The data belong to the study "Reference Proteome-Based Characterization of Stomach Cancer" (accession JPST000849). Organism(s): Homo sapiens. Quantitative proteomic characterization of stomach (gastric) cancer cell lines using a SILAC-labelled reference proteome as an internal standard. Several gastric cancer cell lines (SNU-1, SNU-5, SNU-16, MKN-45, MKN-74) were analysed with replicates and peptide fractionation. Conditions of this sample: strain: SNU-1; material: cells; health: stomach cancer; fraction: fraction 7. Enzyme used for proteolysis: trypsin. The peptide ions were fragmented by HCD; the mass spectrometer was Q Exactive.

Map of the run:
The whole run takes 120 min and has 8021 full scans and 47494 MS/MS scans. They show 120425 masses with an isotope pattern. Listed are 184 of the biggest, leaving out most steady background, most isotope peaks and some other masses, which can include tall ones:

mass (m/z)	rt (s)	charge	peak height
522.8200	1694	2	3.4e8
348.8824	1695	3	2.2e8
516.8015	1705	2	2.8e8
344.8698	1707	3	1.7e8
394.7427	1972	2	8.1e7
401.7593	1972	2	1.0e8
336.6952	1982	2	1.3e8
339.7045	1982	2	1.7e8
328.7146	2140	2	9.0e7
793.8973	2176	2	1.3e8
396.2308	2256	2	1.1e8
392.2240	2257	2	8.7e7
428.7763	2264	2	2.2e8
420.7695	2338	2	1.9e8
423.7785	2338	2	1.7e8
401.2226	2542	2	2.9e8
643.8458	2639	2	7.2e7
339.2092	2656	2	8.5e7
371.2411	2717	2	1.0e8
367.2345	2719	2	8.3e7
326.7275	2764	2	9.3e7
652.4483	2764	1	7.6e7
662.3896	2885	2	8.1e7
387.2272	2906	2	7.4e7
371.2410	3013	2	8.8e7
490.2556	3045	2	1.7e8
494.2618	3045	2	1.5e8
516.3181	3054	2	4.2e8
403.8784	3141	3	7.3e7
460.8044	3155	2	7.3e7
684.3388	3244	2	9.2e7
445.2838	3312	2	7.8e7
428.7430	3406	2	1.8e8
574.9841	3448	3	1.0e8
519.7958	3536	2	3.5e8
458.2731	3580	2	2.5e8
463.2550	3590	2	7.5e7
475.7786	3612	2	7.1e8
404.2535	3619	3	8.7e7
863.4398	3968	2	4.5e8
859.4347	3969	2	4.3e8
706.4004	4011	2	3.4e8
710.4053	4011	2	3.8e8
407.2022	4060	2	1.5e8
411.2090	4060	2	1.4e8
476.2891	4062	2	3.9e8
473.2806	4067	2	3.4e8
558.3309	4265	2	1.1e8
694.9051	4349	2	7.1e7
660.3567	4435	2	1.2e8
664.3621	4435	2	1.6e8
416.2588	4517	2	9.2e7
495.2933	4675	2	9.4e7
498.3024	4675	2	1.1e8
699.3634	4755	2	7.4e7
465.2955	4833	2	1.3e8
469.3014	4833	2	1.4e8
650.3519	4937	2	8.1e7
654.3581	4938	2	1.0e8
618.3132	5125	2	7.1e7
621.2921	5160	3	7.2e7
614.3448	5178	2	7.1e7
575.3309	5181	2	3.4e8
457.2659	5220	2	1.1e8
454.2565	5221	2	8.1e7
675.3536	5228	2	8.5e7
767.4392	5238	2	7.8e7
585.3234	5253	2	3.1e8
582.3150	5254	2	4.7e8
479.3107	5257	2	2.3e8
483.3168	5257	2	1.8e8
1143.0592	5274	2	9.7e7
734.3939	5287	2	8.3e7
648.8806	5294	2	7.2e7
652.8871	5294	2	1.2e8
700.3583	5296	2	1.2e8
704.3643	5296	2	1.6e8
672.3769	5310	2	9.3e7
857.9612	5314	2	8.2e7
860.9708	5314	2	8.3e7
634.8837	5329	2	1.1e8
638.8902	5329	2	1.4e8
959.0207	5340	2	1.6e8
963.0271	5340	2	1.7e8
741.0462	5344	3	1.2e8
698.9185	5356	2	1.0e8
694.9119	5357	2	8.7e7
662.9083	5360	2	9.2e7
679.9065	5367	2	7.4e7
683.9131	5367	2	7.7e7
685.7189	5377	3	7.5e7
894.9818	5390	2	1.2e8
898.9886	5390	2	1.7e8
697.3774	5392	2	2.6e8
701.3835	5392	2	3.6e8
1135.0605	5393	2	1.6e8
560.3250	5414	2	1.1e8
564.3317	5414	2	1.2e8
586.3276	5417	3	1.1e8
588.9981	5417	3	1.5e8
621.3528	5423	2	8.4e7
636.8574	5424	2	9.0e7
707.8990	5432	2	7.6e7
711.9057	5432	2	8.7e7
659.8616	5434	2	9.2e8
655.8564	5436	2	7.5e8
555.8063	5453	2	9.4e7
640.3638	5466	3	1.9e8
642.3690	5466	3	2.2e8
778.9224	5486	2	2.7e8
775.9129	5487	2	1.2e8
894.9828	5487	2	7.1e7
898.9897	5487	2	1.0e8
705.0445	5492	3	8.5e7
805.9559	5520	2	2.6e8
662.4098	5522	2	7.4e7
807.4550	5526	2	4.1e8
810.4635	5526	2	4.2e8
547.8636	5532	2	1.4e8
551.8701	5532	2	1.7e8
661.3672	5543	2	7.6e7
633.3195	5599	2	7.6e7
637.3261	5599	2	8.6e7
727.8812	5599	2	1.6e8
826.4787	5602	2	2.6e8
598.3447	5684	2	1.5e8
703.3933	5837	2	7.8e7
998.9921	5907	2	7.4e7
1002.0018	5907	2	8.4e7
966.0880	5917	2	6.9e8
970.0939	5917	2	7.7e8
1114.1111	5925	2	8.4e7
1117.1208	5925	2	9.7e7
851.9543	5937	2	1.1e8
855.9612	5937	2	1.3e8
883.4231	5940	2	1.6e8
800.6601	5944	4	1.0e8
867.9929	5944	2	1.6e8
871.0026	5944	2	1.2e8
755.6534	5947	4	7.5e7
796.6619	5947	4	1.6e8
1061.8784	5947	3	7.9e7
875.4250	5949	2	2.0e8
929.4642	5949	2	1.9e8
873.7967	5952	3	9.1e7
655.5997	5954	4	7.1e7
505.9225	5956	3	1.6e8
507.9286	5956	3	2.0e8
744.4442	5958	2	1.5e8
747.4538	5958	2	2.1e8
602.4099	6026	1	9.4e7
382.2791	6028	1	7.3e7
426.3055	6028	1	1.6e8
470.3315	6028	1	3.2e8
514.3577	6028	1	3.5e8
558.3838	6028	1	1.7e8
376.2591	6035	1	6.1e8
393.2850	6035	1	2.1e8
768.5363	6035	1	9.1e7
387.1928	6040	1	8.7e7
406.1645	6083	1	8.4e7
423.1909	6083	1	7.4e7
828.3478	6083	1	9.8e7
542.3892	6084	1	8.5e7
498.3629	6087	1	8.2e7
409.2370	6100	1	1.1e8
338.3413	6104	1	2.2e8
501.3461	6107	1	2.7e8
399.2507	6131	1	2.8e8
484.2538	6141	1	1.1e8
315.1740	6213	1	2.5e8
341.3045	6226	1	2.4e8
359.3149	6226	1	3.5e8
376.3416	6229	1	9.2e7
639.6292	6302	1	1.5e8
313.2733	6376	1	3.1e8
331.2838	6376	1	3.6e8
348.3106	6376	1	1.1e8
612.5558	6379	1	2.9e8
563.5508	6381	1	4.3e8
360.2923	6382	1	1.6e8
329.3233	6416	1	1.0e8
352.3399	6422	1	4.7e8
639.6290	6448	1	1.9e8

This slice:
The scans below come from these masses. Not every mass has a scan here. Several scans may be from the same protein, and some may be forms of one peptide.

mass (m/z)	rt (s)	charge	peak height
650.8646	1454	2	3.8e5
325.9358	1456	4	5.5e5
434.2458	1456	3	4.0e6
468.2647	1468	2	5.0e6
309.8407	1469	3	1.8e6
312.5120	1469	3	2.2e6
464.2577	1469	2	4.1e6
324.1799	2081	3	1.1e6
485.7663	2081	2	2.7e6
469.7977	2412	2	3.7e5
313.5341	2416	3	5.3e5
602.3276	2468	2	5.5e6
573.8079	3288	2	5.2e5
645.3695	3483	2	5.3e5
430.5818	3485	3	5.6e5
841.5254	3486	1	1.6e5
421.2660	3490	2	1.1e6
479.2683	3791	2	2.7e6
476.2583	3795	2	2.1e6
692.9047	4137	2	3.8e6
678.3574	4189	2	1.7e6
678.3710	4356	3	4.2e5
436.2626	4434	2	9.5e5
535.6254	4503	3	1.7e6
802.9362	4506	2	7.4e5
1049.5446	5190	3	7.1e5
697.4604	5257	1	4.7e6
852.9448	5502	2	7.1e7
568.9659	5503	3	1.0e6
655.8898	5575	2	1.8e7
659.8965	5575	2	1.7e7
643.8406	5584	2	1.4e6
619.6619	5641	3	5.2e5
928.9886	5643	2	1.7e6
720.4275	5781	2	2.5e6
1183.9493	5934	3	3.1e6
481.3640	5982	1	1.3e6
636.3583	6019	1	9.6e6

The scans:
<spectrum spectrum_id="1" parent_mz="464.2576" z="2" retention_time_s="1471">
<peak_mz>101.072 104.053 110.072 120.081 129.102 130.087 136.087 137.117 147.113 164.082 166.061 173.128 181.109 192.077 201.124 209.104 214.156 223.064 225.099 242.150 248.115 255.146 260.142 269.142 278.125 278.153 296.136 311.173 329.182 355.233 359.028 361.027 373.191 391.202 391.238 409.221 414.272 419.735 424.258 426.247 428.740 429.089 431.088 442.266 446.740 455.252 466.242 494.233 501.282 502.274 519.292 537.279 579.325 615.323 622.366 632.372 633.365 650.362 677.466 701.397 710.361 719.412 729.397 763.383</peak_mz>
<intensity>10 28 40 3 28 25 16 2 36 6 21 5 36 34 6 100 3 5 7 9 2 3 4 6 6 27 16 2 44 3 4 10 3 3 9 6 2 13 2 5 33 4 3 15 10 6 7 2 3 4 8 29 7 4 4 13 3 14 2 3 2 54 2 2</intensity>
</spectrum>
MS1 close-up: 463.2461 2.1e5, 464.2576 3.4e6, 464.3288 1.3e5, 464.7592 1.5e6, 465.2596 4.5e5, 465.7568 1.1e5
Annotation:
101.072,Imm-Q
104.053,Imm-M
110.072,Imm-H
129.102,y1-H2O
130.087,y1-NH3
147.113,y1
173.128,int SI-CO
181.109,a2
201.124,int SI
209.104,b2
214.156,int IQ-CO
225.099,int HS
242.150,int IQ
260.142,y2-H2O
269.142,b5(2+)
278.125,b3-H2O
278.153,y2
296.136,b3
311.173,int SIQ-H2O
329.182,int SIQ
355.233,int IQI
373.191,int QIM
391.202,b7(2+)
391.238,y3
409.221,b4
419.735,y7-H2O(2+)
428.740,y7(2+)
442.266,int SIQI
455.252,precursor-H2O(2+)
466.242,int HSIQ
501.282,y4-H2O
502.274,y4-NH3
519.292,y4
537.279,b5
622.366,a6
650.362,b6
701.397,y6-H2O
719.412,y6
Sequences that fit:
- AHSIQIMK (99%)
Protein: Large ribosomal subunit protein eL20 (RPL18A, Q02543)

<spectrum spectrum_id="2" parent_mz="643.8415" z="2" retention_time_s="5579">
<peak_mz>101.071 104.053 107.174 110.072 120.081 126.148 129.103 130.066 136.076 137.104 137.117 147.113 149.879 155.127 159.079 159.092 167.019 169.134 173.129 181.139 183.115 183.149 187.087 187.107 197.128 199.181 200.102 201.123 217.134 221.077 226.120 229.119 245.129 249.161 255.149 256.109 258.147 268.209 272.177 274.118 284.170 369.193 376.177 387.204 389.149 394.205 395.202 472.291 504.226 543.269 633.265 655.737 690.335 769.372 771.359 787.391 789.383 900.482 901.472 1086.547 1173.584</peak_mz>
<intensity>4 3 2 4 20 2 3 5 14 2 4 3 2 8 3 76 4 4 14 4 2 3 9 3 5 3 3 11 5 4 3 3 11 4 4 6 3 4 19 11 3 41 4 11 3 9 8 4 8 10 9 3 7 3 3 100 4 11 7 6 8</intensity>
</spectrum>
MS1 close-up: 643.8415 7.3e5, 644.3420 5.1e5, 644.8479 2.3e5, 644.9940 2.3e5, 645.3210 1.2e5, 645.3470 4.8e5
Annotation:
101.071,Imm-Q
104.053,Imm-M
120.081,Imm-F
137.117,y1-H2O
155.127,y1
159.092,Imm-W
173.129,a2
183.115,b2-H2O
201.123,b2
217.134,int PF-CO
245.129,int PF
256.109,int SW-H2O
274.118,int SW
284.170,y2
369.193,b3-H2O
387.204,b3
389.149,int MQE
394.205,y6(2+)
395.202,y3-NH3
504.226,int PFMQ
543.269,y4
690.335,y5
769.372,y6-H2O
787.391,y6
900.482,y7
1086.547,y8
1173.584,y9
Sequences that fit:
- ISWIPFMQEK[+8.0142] (99%)
Protein: Protein O-GlcNAcase (OGA, O60502)

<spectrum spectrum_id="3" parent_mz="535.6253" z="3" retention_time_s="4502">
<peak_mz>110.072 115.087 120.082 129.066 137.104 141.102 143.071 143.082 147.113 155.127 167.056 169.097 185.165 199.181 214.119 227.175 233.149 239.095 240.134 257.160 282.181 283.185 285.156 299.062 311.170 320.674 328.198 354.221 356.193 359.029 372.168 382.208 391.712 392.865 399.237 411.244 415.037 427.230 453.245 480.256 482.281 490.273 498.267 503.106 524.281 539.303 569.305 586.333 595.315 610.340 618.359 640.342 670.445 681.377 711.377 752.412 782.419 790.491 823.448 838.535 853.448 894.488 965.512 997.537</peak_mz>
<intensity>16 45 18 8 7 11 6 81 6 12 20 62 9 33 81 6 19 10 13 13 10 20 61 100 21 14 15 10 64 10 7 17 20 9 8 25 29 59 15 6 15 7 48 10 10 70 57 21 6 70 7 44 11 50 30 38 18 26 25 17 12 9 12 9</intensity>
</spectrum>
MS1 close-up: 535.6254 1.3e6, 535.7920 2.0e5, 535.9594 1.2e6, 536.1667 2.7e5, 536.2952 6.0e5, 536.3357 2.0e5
Annotation:
115.087,a2
129.066,int AG
143.082,b2
155.127,y1
214.119,b3
257.160,a4
283.185,y3
285.156,b4
328.198,a5
354.221,y4
356.193,b5
399.237,a6
411.244,y5
427.230,b6
480.256,b7-H2O
482.281,y6
498.267,b7
539.303,y7
569.305,b8
610.340,y8
640.342,b9
681.377,y9
711.377,b10
752.412,y10
782.419,b11
823.448,y11
853.448,b12
894.488,y12
Sequences that fit:
- AAAAAAAAAAAAAAAGAGAGAK[+8.0142] (99%)
Protein: Solute carrier family 12 member 2 (SLC12A2, P55011)

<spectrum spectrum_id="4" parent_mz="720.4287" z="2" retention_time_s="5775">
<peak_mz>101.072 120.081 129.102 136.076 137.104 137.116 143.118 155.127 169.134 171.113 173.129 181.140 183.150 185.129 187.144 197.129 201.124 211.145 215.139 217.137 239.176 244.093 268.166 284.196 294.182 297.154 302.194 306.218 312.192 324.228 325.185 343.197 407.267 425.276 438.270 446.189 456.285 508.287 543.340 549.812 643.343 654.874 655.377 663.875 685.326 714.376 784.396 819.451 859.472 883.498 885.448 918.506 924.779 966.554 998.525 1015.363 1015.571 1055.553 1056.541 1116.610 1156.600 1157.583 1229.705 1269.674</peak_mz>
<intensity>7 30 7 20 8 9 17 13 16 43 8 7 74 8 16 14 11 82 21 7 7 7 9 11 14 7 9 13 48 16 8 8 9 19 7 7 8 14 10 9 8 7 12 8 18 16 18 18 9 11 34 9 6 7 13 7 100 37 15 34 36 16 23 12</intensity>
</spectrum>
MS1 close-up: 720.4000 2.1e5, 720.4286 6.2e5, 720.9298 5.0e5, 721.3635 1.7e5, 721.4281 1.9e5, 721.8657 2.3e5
Annotation:
120.081,Imm-F
137.116,y1-H2O
143.118,int GL-CO
155.127,y1
169.134,int PV-CO
171.113,int GL
183.150,a2
185.129,int LA
187.144,int LT-CO
197.129,int PV
211.145,b2
215.139,int LT
294.182,int PLT-H2O
302.194,y2
306.218,b3-H2O
312.192,int PLT
324.228,b3
407.267,b4-H2O
425.276,b4
508.287,y9(2+)
543.340,y5
549.812,y10-H2O(2+)
643.343,int PVFEGL
654.874,y12-H2O(2+)
655.377,y12-NH3(2+)
663.875,y12(2+)
819.451,y7
918.506,y8
1015.571,y9
1116.610,y10
1229.705,y11
Sequences that fit:
- LPLTPVFEGLAFK[+8.0142] (90%)
Protein: Nuclear pore complex protein Nup160 (NUP160, Q12769)

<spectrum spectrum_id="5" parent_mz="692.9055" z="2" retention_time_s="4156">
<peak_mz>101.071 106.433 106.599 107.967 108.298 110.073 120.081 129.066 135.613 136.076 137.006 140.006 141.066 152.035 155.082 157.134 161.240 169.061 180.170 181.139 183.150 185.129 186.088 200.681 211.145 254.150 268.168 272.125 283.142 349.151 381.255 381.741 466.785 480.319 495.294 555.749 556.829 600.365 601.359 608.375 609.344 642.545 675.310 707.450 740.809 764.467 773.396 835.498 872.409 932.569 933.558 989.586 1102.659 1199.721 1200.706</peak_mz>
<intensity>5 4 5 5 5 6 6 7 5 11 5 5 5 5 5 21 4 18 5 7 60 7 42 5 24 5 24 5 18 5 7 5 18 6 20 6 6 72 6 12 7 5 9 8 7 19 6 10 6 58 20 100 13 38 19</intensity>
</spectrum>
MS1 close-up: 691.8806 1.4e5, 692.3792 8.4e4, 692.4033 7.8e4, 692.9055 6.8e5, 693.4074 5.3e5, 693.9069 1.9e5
Annotation:
101.071,Imm-Q
129.066,int AG
155.082,int GP
169.061,b2-NH3
181.139,y1
183.150,int PL-CO
186.088,b2
211.145,int PL
268.168,int PLG
283.142,b3
381.255,y3
466.785,y9(2+)
480.319,y4
495.294,y10(2+)
600.365,y12(2+)
608.375,y5
707.450,y6
764.467,y7
835.498,y8
932.569,y9
989.586,y10
1102.659,y11
1199.721,y12
Sequences that fit:
- GQPLGPAGVQVSLR[+6.0201] (99%)
Protein: BOS complex subunit NOMO1 (NOMO1, Q15155) (or a close relative)

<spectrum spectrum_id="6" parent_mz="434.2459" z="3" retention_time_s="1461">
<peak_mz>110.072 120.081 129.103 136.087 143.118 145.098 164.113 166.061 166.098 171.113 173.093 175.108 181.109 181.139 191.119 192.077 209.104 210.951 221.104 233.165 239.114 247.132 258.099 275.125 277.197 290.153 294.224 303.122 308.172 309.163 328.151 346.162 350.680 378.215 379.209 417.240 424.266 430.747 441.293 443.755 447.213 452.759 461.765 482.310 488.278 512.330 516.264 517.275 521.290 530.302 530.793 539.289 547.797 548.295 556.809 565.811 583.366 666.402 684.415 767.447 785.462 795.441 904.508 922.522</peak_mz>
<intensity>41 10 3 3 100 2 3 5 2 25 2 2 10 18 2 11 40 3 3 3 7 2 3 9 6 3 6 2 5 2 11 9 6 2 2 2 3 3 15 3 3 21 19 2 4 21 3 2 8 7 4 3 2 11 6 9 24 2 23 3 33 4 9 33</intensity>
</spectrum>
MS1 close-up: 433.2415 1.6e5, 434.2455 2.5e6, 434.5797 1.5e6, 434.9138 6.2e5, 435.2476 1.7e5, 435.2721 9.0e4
Annotation:
110.072,Imm-H
120.081,Imm-F
143.118,a2
145.098,int TA-CO
164.113,y1-NH3
171.113,b2
173.093,int TA
181.109,int AH-CO
181.139,y1
209.104,int AH
221.104,int HT-H2O
239.114,int HT
247.132,int HH-CO
275.125,int HH
277.197,y2-NH3
294.224,y2
308.172,int VAH
309.163,b6(2+)
346.162,int AHH
350.680,b7-H2O(2+)
379.209,b4
424.266,y3-NH3
441.293,y3
447.213,int AHHT
452.759,y8-H2O(2+)
461.765,y8(2+)
512.330,y4
516.264,b5
521.290,y9-H2O(2+)
556.809,y10-H2O(2+)
565.811,y10(2+)
583.366,y5
666.402,y6-H2O
684.415,y6
767.447,y7-H2O
785.462,y7
904.508,y8-H2O
922.522,y8
Sequences that fit:
- AVAHHTTAAFIR[+6.0201] (99%)
Protein: 26S proteasome regulatory subunit 6B (PSMC4, P43686)

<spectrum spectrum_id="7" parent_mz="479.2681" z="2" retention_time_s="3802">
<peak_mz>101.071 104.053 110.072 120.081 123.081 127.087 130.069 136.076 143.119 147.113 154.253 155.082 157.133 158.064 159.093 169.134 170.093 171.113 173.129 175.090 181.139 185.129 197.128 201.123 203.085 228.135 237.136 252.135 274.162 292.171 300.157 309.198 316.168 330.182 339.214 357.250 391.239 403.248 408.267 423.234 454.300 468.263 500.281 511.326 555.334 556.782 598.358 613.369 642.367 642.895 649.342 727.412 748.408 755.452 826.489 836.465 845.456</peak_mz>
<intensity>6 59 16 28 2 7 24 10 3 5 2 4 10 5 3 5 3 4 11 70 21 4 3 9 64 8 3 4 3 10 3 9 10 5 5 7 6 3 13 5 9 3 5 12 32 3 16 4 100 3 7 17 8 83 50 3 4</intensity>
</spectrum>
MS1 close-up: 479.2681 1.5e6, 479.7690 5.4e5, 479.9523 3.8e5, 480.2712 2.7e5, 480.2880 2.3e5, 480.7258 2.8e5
Annotation:
101.071,Imm-Q
104.053,Imm-M
120.081,Imm-F
157.133,int AL-CO
173.129,int LS-CO
175.090,a2
181.139,y1
185.129,int AL
201.123,int LS
203.085,b2
228.135,int VQ
292.171,y2-NH3
309.198,y2
316.168,b3
391.239,y3-NH3
408.267,y3
555.334,y4
642.367,y5
649.342,b6
755.452,y6
826.489,y7
Sequences that fit:
- MALSFVQR[+6.0201] (99%)
Protein: COP9 signalosome complex subunit 1 (GPS1, Q13098)

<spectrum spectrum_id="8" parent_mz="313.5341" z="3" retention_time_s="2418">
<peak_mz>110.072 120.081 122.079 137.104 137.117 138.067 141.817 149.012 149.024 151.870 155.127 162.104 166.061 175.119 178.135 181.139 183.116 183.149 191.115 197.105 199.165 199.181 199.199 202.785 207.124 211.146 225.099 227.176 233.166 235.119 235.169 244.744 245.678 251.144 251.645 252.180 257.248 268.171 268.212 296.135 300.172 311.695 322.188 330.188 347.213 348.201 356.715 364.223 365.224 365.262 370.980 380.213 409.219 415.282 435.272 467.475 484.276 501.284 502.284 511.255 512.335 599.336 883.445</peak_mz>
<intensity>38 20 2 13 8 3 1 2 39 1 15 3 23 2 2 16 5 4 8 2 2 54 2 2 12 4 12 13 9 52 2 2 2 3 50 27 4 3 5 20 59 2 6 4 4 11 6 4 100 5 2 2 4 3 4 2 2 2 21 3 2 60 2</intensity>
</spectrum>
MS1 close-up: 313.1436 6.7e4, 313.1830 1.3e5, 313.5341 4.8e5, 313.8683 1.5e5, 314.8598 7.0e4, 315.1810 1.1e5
Annotation:
110.072,Imm-H
181.139,y1
183.116,y3(2+)
183.149,int LP-CO
199.181,a2
207.124,int PH-CO
211.146,int LP
227.176,b2
235.119,int PH
251.144,y2-NH3
251.645,y4(2+)
268.171,y2
300.172,y5(2+)
347.213,y3-H2O
348.201,y3-NH3
356.715,y6(2+)
365.224,y3
484.276,y4-H2O
502.284,y4
599.336,y5
Sequences that fit:
- LLLPHPSR[+6.0201] (99%)
Protein: Nuclear pore complex protein Nup160 (NUP160, Q12769)

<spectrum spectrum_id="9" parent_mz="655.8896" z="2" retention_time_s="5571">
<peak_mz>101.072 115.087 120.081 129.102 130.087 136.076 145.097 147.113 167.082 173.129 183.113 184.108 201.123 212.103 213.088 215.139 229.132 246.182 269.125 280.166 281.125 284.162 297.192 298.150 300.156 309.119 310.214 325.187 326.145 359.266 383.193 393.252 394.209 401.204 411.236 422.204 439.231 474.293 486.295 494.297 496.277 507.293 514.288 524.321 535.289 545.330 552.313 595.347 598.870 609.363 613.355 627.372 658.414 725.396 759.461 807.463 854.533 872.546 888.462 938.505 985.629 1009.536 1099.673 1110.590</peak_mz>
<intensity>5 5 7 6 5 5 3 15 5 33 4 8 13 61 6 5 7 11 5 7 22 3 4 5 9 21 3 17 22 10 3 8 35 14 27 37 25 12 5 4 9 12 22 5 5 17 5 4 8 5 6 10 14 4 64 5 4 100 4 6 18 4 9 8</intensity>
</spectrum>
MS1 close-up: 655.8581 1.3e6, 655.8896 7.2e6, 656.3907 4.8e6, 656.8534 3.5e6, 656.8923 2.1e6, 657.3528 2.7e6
Annotation:
129.102,y1-H2O
130.087,y1-NH3
147.113,y1
184.108,a3
212.103,b3
215.139,int IT
246.182,y2
269.125,int GPN
298.150,a4
300.156,int LAD
309.119,b4-NH3
325.187,int PNI
326.145,b4
359.266,y3
401.204,int TLAD
411.236,a5
422.204,b5-NH3
439.231,b5
474.293,y4
524.321,a6
535.289,b6-NH3
545.330,y5
552.313,b6
598.870,y11(2+)
627.372,y12(2+)
658.414,y6
759.461,y7
854.533,y8-H2O
872.546,y8
985.629,y9
1099.673,y10
Sequences that fit:
- GGPNIITLADIVK (99%)
Protein: Casein kinase II subunit alpha (CSNK2A1, P68400) (or a close relative)
Probably mixed in: TVTAMDVVYALK, charge 2, m/z 655.86; its peaks: b2 201.123, y4 494.297, y7 807.463, y8 938.505, y9 1009.536, y10 1110.590

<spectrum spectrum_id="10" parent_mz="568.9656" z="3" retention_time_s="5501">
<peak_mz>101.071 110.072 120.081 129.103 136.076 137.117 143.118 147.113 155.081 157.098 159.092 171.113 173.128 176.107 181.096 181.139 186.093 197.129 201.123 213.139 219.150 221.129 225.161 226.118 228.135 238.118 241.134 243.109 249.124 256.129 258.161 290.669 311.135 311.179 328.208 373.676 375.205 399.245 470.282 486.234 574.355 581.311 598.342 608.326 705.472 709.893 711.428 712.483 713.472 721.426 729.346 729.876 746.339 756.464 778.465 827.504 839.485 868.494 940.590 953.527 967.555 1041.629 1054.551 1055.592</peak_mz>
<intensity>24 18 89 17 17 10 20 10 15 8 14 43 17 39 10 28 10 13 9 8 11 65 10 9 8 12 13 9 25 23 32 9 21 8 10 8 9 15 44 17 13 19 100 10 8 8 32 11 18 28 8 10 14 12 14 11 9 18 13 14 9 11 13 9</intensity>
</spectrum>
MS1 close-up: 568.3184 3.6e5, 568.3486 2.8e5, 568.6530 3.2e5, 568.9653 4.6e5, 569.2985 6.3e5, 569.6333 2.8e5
Annotation:
101.071,Imm-Q
120.081,Imm-F
181.139,y1
221.129,a2
238.118,int TPG-H2O
249.124,b2
256.129,int TPG
311.179,y2-NH3
328.208,y2
399.245,y3
470.282,y4
486.234,b5-H2O
581.311,y5-NH3
598.342,y5
711.428,y6
839.485,y7
953.527,y8
Sequences that fit:
- FTPGTFTNQIQAAFR[+6.0201] (99%)
Protein: Small ribosomal subunit protein uS2 (RPSA, P08865)

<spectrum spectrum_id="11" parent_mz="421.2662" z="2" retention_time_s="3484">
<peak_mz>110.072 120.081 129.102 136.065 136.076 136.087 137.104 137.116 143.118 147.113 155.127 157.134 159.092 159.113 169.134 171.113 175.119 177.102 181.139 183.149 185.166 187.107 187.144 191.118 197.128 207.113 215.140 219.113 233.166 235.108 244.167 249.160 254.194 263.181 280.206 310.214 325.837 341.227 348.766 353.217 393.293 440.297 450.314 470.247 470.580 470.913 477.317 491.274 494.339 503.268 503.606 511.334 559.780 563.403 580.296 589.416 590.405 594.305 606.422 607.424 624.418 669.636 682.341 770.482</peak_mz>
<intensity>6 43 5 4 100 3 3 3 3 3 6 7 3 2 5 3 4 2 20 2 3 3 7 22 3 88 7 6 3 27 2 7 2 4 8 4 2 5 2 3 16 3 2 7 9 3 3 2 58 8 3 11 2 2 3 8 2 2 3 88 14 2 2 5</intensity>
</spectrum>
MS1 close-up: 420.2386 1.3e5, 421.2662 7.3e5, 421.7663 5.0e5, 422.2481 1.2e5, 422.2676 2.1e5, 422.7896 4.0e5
Annotation:
136.076,Imm-Y
181.139,y1
187.144,int LT-CO
197.128,int LT-H2O
207.113,a2
215.140,int LT
235.108,b2
263.181,y2-NH3
280.206,y2
393.293,y3
477.317,y4-NH3
494.339,y4
589.416,y5-H2O
590.405,y5-NH3
607.424,y5
770.482,y6
Sequences that fit:
- AYLTLVR[+6.0201] (99%)
Protein: Annexin A13 (ANXA13, P27216)

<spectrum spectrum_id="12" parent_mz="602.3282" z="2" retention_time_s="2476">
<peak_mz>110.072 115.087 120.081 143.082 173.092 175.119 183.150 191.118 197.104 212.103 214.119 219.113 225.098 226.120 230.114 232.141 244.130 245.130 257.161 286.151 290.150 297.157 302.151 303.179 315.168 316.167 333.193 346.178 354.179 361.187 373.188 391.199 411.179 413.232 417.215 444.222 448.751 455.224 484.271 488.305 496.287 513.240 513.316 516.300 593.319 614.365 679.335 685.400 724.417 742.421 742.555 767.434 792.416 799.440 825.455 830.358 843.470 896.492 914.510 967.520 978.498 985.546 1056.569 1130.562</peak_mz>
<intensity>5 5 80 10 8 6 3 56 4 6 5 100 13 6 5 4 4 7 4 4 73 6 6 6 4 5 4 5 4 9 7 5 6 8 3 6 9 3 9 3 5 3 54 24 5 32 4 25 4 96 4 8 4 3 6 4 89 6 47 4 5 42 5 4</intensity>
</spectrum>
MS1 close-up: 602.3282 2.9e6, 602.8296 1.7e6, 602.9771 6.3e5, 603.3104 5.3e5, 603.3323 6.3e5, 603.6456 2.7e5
Annotation:
115.087,int AA-CO
120.081,Imm-F
143.082,int AA
173.092,int AT
175.119,y1
191.118,a2
212.103,int ATG-H2O
214.119,int AAA
219.113,b2
226.120,int AAT-H2O
230.114,int ATG
232.141,y2
244.130,int AAT
286.151,y3-NH3
290.150,b3
303.179,y3
315.168,int AAAT
333.193,a4
361.187,b4
413.232,y9-H2O(2+)
444.222,b5-H2O
448.751,y10-H2O(2+)
484.271,y11-H2O(2+)
496.287,y5-NH3
513.316,y5
593.319,precursor-H2O(2+)
614.365,y6
685.400,y7
724.417,y8-H2O
742.421,y8
825.455,y9-H2O
843.470,y9
896.492,y10-H2O
914.510,y10
985.546,y11
Sequences that fit:
- FAAATGATPIAGR (99%)
Protein: Small ribosomal subunit protein uS2 (RPSA, P08865) (or a close relative)

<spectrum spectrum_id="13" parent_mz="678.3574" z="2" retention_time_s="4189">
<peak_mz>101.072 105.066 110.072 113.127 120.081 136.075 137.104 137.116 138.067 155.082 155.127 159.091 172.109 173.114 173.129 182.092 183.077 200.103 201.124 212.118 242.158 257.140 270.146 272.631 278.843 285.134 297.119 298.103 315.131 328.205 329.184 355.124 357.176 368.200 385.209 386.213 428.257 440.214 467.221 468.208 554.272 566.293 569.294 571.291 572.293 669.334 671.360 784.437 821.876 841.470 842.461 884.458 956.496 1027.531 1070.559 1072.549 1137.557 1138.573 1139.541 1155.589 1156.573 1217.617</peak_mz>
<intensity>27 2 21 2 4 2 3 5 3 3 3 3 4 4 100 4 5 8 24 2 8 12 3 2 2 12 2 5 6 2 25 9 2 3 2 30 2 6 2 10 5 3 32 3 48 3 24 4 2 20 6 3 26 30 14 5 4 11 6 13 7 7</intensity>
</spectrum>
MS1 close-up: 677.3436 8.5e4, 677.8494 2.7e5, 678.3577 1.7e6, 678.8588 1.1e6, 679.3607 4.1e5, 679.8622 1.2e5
Annotation:
101.072,Imm-Q
137.116,y1-H2O
155.127,y1
159.091,Imm-W
172.109,int QA-CO
173.129,a2
200.103,int QA
201.124,b2
242.158,y2
315.131,int QAD
329.184,b3
357.176,int ADGL
368.200,y4-H2O
385.209,int DGLV
386.213,y4
569.294,y11-H2O(2+)
572.293,y5
671.360,y6
784.437,y7
841.470,y8
956.496,y9
1027.531,b10
1138.573,y11-NH3
1155.589,y11
Sequences that fit:
- SIQADGLVWGSSK[+8.0142] (99%)
Protein: Elongation factor 1-beta (EEF1B2, P24534)

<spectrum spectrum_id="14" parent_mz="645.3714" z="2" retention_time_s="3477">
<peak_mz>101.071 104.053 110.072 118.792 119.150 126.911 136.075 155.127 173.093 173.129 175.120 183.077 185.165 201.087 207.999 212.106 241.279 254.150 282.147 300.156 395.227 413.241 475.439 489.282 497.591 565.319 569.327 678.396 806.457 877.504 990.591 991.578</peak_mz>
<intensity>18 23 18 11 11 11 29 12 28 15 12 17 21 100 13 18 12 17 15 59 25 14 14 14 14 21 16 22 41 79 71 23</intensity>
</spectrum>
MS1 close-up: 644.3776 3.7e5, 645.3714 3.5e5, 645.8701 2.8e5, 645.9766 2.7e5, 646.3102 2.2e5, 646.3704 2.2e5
Annotation:
101.071,Imm-Q
110.072,Imm-H
155.127,y1
173.093,a2
183.077,b2-H2O
201.087,b2
282.147,b3-H2O
300.156,b3
395.227,b4-H2O
413.241,b4
565.319,y5
678.396,y6
806.457,y7
877.504,y8
990.591,y9
Sequences that fit:
- EAVIAQISSHVK[+8.0142] (99%)
Protein: Disintegrin and metalloproteinase domain-containing protein 10 (ADAM10, O14672)

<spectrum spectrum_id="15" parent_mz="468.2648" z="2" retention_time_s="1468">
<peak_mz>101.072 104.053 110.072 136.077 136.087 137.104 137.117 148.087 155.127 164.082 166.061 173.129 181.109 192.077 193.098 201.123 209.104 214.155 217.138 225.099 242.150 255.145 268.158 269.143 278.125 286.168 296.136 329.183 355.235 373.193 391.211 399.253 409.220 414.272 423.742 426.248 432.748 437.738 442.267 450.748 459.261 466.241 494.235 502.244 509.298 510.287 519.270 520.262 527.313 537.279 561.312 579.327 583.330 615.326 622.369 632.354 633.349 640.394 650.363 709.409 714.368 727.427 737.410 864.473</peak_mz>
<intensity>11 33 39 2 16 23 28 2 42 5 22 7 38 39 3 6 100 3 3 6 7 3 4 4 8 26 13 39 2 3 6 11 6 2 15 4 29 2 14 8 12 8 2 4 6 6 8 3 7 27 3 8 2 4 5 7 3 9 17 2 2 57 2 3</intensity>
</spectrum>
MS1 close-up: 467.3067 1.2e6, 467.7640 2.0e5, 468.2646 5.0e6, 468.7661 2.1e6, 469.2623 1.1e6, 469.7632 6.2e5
Compared with scan 1, the neutral mass is about 8.01 Da heavier. Recurring here: that scan's b2, b3, b4, b5, b5(2+) and b6. Shifted by that mass: scan 1's y1 to 155.127, y2 to 286.168, y3 to 399.253, y4 to 527.313, y6 to 727.427.
Annotation:
101.072,Imm-Q
104.053,Imm-M
110.072,Imm-H
137.117,y1-H2O
155.127,y1
173.129,int SI-CO
181.109,a2
201.123,int SI
209.104,b2
214.155,int IQ-CO
225.099,int HS
242.150,int IQ
268.158,y2-H2O
269.143,b5(2+)
278.125,b3-H2O
286.168,y2
296.136,b3
329.183,int SIQ
355.235,int IQI
373.193,int QIM
399.253,y3
409.220,b4
423.742,y7-H2O(2+)
432.748,y7(2+)
442.267,int SIQI
459.261,precursor-H2O(2+)
466.241,int HSIQ
509.298,y4-H2O
510.287,y4-NH3
519.270,b5-H2O
527.313,y4
537.279,b5
622.369,a6
632.354,b6-H2O
640.394,y5
650.363,b6
727.427,y6
Sequences that fit:
- AHSIQIMK[+8.0142] (99%)
Protein: Large ribosomal subunit protein eL20 (RPL18A, Q02543)

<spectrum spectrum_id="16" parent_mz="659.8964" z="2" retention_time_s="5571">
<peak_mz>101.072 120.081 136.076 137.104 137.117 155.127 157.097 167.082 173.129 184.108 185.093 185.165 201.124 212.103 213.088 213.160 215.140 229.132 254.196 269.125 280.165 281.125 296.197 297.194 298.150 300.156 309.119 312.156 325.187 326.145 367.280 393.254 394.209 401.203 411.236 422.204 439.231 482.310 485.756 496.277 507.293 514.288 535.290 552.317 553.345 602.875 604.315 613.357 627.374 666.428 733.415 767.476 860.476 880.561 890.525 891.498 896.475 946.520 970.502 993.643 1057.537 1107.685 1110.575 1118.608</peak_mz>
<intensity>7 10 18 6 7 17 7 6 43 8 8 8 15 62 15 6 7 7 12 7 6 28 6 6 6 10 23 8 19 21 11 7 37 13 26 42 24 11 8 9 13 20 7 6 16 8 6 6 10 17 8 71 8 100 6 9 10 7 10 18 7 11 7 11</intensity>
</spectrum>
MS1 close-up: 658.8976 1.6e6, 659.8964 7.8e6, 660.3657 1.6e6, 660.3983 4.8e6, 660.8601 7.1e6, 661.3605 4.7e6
Relative to scan 9, this peptide measures about 8.01 Da heavier. The peaks in common include that scan's b3, b4, b5 and b6. Shifted by that mass: that scan's y1 to 155.127, y2 to 254.196, y3 to 367.280, y4 to 482.310, y5 to 553.345.
Annotation:
137.117,y1-H2O
155.127,y1
184.108,a3
185.165,int IV-CO
212.103,b3
213.160,int IV
215.140,int IT
254.196,y2
269.125,int GPN
298.150,a4
300.156,int LAD
309.119,b4-NH3
325.187,int PNI
326.145,b4
367.280,y3
401.203,int TLAD
411.236,a5
422.204,b5-NH3
439.231,b5
482.310,y4
535.290,b6-NH3
552.317,b6
553.345,y5
602.875,y11(2+)
666.428,y6
767.476,y7
880.561,y8
993.643,y9
1107.685,y10
Sequences that fit:
- GGPNIITLADIVK[+8.0142] (99%)
Protein: Casein kinase II subunit alpha (CSNK2A1, P68400) (or a close relative)

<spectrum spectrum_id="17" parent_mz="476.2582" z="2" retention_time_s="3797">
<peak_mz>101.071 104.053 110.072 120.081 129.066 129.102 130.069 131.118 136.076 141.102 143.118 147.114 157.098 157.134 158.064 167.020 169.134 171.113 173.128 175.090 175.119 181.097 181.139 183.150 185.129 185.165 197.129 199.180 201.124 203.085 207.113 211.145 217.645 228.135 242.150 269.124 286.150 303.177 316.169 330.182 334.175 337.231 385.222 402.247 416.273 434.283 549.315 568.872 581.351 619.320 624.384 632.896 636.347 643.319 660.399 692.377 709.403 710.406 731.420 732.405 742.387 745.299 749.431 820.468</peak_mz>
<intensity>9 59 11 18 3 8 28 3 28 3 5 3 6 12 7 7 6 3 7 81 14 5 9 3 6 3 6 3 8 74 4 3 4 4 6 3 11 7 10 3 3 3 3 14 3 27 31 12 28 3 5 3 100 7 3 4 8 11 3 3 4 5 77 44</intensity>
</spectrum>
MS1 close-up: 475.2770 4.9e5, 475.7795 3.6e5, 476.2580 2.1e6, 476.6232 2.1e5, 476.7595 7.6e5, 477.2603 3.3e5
Relative to scan 7, the neutral mass is about 6.02 Da lighter. Shared peaks include that scan's b2 and b3. Moved by the same mass: scan 7's y1 to 175.119, y2 to 303.177, y3 to 402.247, y4 to 549.315, y5 to 636.347.
Annotation:
101.071,Imm-Q
104.053,Imm-M
120.081,Imm-F
157.134,int AL-CO
173.128,int LS-CO
175.090,a2
175.119,y1
185.129,int AL
201.124,int LS
203.085,b2
228.135,int VQ
286.150,y2-NH3
303.177,y2
316.169,b3
334.175,int SFV
385.222,y3-NH3
402.247,y3
549.315,y4
619.320,y5-NH3
636.347,y5
731.420,y6-H2O
732.405,y6-NH3
749.431,y6
820.468,y7
Sequences that fit:
- MALSFVQR (99%)
Protein: COP9 signalosome complex subunit 1 (GPS1, Q13098)

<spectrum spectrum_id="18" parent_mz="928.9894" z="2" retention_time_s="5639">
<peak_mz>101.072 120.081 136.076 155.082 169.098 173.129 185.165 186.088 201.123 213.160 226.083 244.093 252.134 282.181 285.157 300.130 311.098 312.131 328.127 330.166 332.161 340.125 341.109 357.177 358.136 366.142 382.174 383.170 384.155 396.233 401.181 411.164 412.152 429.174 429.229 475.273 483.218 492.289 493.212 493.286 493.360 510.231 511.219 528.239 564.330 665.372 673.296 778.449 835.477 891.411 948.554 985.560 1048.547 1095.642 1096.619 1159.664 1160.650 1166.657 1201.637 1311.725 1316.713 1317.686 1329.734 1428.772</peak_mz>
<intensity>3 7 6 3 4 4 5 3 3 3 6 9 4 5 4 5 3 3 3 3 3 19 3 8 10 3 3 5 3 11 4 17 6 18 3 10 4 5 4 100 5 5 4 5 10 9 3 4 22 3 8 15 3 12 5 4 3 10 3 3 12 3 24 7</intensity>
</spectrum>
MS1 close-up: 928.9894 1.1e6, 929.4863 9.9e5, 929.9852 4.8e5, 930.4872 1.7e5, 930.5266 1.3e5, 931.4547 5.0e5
Annotation:
120.081,Imm-F
136.076,Imm-Y
155.082,int PG
169.098,int AP
186.088,int NA
226.083,b2-H2O
244.093,b2
252.134,int PPG
285.157,int NAV
300.130,int NNA
340.125,b3-H2O
341.109,b3-NH3
358.136,b3
382.174,int YAF
396.233,y4
401.181,a4
411.164,b4-H2O
412.152,b4-NH3
429.174,b4
475.273,y5-H2O
493.286,y5
510.231,b5-H2O
511.219,b5-NH3
528.239,b5
564.330,y6
665.372,y7
673.296,b6-H2O
778.449,y8
835.477,y9
891.411,b8-H2O
948.554,y10
1095.642,y11
1166.657,y12
1311.725,y13-H2O
1329.734,y13
1428.772,y14
Sequences that fit:
- ENNAVYAFLGLTAPPGSK[+8.0142] (99%)
Protein: Adapter SH3BGRL (SH3BGRL, O75368)

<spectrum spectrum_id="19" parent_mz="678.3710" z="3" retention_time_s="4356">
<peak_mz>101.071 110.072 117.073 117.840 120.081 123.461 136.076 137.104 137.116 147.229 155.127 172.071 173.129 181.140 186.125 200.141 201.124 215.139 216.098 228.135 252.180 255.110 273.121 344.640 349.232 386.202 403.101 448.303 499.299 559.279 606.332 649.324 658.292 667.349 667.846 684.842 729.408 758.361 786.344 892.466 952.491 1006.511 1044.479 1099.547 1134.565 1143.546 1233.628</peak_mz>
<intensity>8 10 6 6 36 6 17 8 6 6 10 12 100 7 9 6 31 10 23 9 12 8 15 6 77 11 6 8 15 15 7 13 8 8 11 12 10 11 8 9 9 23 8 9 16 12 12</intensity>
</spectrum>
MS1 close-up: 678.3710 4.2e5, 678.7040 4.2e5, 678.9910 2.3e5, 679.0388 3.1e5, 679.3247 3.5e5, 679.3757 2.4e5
Annotation:
101.071,Imm-Q
110.072,Imm-H
136.076,Imm-Y
137.116,y1-H2O
155.127,y1
173.129,a2
201.124,b2
215.139,int IT
216.098,int NT
228.135,int LN
252.180,y2
349.232,y3
386.202,int LNTG
448.303,y4
559.279,y10-NH3(2+)
667.846,y12(2+)
729.408,y7
892.466,y8
1006.511,y9
1134.565,y10
1233.628,y11
Sequences that fit:
- SLNTGIITVQNYGSHVPPK[+8.0142] (99%)
Protein: Disintegrin and metalloproteinase domain-containing protein 10 (ADAM10, O14672)

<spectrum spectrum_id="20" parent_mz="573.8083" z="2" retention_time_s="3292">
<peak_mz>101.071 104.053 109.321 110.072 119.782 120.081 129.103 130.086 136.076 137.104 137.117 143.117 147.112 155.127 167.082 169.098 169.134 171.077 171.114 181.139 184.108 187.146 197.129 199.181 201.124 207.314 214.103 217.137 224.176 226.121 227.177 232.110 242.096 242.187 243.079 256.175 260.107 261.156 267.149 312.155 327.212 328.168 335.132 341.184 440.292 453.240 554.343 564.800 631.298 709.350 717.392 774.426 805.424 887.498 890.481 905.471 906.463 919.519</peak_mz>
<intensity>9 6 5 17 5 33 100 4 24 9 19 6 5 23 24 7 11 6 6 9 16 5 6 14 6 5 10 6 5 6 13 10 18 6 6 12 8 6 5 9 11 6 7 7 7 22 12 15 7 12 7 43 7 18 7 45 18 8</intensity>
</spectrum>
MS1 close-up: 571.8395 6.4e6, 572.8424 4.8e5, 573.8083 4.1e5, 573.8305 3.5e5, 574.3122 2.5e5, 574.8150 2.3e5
Annotation:
101.071,a1
104.053,Imm-M
136.076,Imm-Y
137.117,y1-H2O
155.127,y1
232.110,a2
242.096,b2-H2O
243.079,b2-NH3
256.175,y2
260.107,b2
327.212,y3
440.292,y4
554.343,y5
564.800,precursor-H2O(2+)
774.426,y7
887.498,y8
Sequences that fit:
- QMIGYNLATK[+8.0142] (99%)
Protein: Succinate--CoA ligase [GDP-forming] subunit beta, mitochondrial (SUCLG2, Q96I99)

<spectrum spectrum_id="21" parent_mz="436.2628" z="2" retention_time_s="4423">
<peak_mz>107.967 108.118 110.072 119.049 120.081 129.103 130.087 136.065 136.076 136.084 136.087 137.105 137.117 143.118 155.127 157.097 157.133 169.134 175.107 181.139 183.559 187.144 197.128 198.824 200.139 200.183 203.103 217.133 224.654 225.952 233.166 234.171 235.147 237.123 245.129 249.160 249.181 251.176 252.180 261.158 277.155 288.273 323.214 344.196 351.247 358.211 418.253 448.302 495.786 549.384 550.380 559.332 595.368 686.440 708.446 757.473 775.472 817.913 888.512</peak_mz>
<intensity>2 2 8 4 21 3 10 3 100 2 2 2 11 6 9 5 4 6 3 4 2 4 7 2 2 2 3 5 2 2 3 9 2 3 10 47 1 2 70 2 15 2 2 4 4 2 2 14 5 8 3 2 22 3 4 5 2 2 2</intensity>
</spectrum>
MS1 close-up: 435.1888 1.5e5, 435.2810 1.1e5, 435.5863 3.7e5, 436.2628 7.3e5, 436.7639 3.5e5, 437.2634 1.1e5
Annotation:
120.081,Imm-F
136.076,Imm-Y
137.117,y1-H2O
155.127,y1
169.134,int PV-CO
197.128,int PV
217.133,int FP-CO
224.654,y4(2+)
233.166,int LF-CO
234.171,y2-H2O
245.129,int FP
249.160,a2
252.180,y2
261.158,int LF
277.155,b2
344.196,int FPV
351.247,y3
358.211,int LFP
448.302,y4
595.368,y5
708.446,y6
Sequences that fit:
- YLFPVPK[+8.0142] (99%)
Protein: U3 small nucleolar ribonucleoprotein protein IMP4 (IMP4, Q96G21)

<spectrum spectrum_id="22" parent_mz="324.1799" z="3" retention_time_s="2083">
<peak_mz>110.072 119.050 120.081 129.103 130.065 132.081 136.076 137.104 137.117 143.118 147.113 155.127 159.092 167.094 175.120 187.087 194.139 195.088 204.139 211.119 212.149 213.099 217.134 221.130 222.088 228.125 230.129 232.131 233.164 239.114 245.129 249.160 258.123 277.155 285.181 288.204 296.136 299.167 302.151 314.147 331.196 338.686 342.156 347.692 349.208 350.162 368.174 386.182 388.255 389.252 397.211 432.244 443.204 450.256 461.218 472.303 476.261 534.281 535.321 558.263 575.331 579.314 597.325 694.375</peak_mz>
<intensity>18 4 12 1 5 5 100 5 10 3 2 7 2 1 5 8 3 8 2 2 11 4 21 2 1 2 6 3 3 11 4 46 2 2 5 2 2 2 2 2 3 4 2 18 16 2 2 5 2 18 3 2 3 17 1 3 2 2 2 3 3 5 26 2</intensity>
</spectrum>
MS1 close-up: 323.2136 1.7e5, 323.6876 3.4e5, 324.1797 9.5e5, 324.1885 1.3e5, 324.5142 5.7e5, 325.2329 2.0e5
Annotation:
110.072,Imm-H
120.081,Imm-F
136.076,Imm-Y
137.117,y1-H2O
155.127,y1
167.094,int HG-CO
194.139,y2-H2O
195.088,int HG
211.119,int TH-CO
212.149,y2
217.134,int PF-CO
232.131,y6(3+)
239.114,int TH
245.129,int PF
249.160,a2
277.155,b2
296.136,int THG
299.167,y5(2+)
331.196,y3-H2O
338.686,y6-H2O(2+)
347.692,y6(2+)
349.208,y3
368.174,int FTH-H2O
386.182,int FTH
432.244,y4-H2O
443.204,int FTHG
450.256,y4
579.314,y5-H2O
597.325,y5
694.375,y6
Sequences that fit:
- YIPFTHGK[+8.0142] (99%)
Protein: Protein RER1 (RER1, O15258)

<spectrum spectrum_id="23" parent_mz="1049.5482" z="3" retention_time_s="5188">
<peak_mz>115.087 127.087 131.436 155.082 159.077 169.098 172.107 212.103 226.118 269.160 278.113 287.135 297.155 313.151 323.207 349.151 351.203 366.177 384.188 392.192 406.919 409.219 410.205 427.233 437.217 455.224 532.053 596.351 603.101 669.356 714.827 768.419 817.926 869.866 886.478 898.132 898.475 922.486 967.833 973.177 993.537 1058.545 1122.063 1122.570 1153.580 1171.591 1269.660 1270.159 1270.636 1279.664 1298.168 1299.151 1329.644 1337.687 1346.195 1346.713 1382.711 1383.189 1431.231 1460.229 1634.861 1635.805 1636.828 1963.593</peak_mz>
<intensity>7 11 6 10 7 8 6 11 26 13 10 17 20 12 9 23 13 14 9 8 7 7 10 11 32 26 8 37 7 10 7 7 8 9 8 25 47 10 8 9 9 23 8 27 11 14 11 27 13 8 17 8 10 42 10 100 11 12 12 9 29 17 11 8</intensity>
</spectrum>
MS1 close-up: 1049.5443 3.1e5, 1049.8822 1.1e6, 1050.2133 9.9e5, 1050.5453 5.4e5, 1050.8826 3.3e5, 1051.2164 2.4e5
Annotation:
127.087,int GP-CO
155.082,int GP
159.077,b2
169.098,int PA
212.103,b3-H2O
226.118,int AGP
287.135,b4
297.155,int AGPA
313.151,int SAGP
351.203,int PGPV
366.177,b5-H2O
384.188,b5
427.233,a6
437.217,b6-H2O
455.224,b6
596.351,y6
669.356,y14(2+)
817.926,y17(2+)
886.478,b11-H2O
898.475,y9
973.177,y31(3+)
1058.545,b13-H2O
1122.063,y23(2+)
1153.580,y12
1171.591,y24(2+)
1269.660,y26(2+)
1270.159,y26(2+) M+1
1298.168,y27(2+)
1337.687,y14
1346.713,y28(2+)
1634.861,y17
Sequences that fit:
- ASAGPAPGPVVTAEGLHPSLPSPTGNSTPLGSSK[+8.0142] (90%)
Protein: TBC1 domain family member 10B (TBC1D10B, Q4KMP7)

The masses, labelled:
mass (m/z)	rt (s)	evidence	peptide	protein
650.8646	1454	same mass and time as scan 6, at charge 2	AVAHHTTAAFIR[+6.0201]	PSMC4
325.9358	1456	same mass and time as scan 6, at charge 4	AVAHHTTAAFIR[+6.0201]	PSMC4
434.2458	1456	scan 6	AVAHHTTAAFIR[+6.0201]	PSMC4
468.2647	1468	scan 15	AHSIQIMK[+8.0142]	RPL18A
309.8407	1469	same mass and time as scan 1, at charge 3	AHSIQIMK	RPL18A
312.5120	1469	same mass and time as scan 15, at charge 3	AHSIQIMK[+8.0142]	RPL18A
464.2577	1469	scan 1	AHSIQIMK	RPL18A
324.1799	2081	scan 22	YIPFTHGK[+8.0142]	RER1
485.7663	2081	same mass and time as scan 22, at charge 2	YIPFTHGK[+8.0142]	RER1
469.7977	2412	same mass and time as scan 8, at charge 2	LLLPHPSR[+6.0201]	NUP160
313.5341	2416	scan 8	LLLPHPSR[+6.0201]	NUP160
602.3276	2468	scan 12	FAAATGATPIAGR	RPSA (or a close relative)
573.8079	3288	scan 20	QMIGYNLATK[+8.0142]	SUCLG2
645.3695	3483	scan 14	EAVIAQISSHVK[+8.0142]	ADAM10
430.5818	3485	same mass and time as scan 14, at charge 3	EAVIAQISSHVK[+8.0142]	ADAM10
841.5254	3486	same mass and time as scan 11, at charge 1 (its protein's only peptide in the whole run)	AYLTLVR[+6.0201]	ANXA13 (rests on one peptide)
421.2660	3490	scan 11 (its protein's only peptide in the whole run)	AYLTLVR[+6.0201]	ANXA13 (rests on one peptide)
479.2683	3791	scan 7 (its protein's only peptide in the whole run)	MALSFVQR[+6.0201]	GPS1 (rests on one peptide)
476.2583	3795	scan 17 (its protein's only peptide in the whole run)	MALSFVQR	GPS1 (rests on one peptide)
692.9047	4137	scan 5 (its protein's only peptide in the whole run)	GQPLGPAGVQVSLR[+6.0201]	NOMO1 (or a close relative) (rests on one peptide)
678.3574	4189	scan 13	SIQADGLVWGSSK[+8.0142]	EEF1B2
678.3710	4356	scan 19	SLNTGIITVQNYGSHVPPK[+8.0142]	ADAM10
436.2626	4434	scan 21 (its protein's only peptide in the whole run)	YLFPVPK[+8.0142]	IMP4 (rests on one peptide)
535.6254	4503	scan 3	AAAAAAAAAAAAAAAGAGAGAK[+8.0142]	SLC12A2
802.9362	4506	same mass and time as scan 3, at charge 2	AAAAAAAAAAAAAAAGAGAGAK[+8.0142]	SLC12A2
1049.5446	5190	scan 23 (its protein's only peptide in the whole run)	ASAGPAPGPVVTAEGLHPSLPSPTGNSTPLGSSK[+8.0142]	TBC1D10B (rests on one peptide)
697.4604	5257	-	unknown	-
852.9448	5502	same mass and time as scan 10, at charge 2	FTPGTFTNQIQAAFR[+6.0201]	RPSA
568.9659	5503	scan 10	FTPGTFTNQIQAAFR[+6.0201]	RPSA
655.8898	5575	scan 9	GGPNIITLADIVK	CSNK2A1 (or a close relative)
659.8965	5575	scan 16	GGPNIITLADIVK[+8.0142]	CSNK2A1 (or a close relative)
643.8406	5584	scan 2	ISWIPFMQEK[+8.0142]	OGA
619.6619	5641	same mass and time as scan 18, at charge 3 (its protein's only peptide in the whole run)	ENNAVYAFLGLTAPPGSK[+8.0142]	SH3BGRL (rests on one peptide)
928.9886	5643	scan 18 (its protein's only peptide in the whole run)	ENNAVYAFLGLTAPPGSK[+8.0142]	SH3BGRL (rests on one peptide)
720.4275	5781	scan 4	LPLTPVFEGLAFK[+8.0142]	NUP160
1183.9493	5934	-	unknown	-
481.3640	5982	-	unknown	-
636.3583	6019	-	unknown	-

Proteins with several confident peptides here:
- Scans 4 and 8: 2 peptides of Nuclear pore complex protein Nup160 (NUP160, Q12769). These scans cover residues 164-171 and 1237-1249 of its 1436 residues.
- Scans 10 and 12: 2 peptides of Small ribosomal subunit protein uS2 (RPSA, P08865). These scans cover residues 90-117 of its 295 residues. 1 of the peptides could also come from a close relative.
- Scans 14 and 19: 2 peptides of Disintegrin and metalloproteinase domain-containing protein 10 (ADAM10, O14672). These scans cover residues 240-251 and 357-375 of its 748 residues.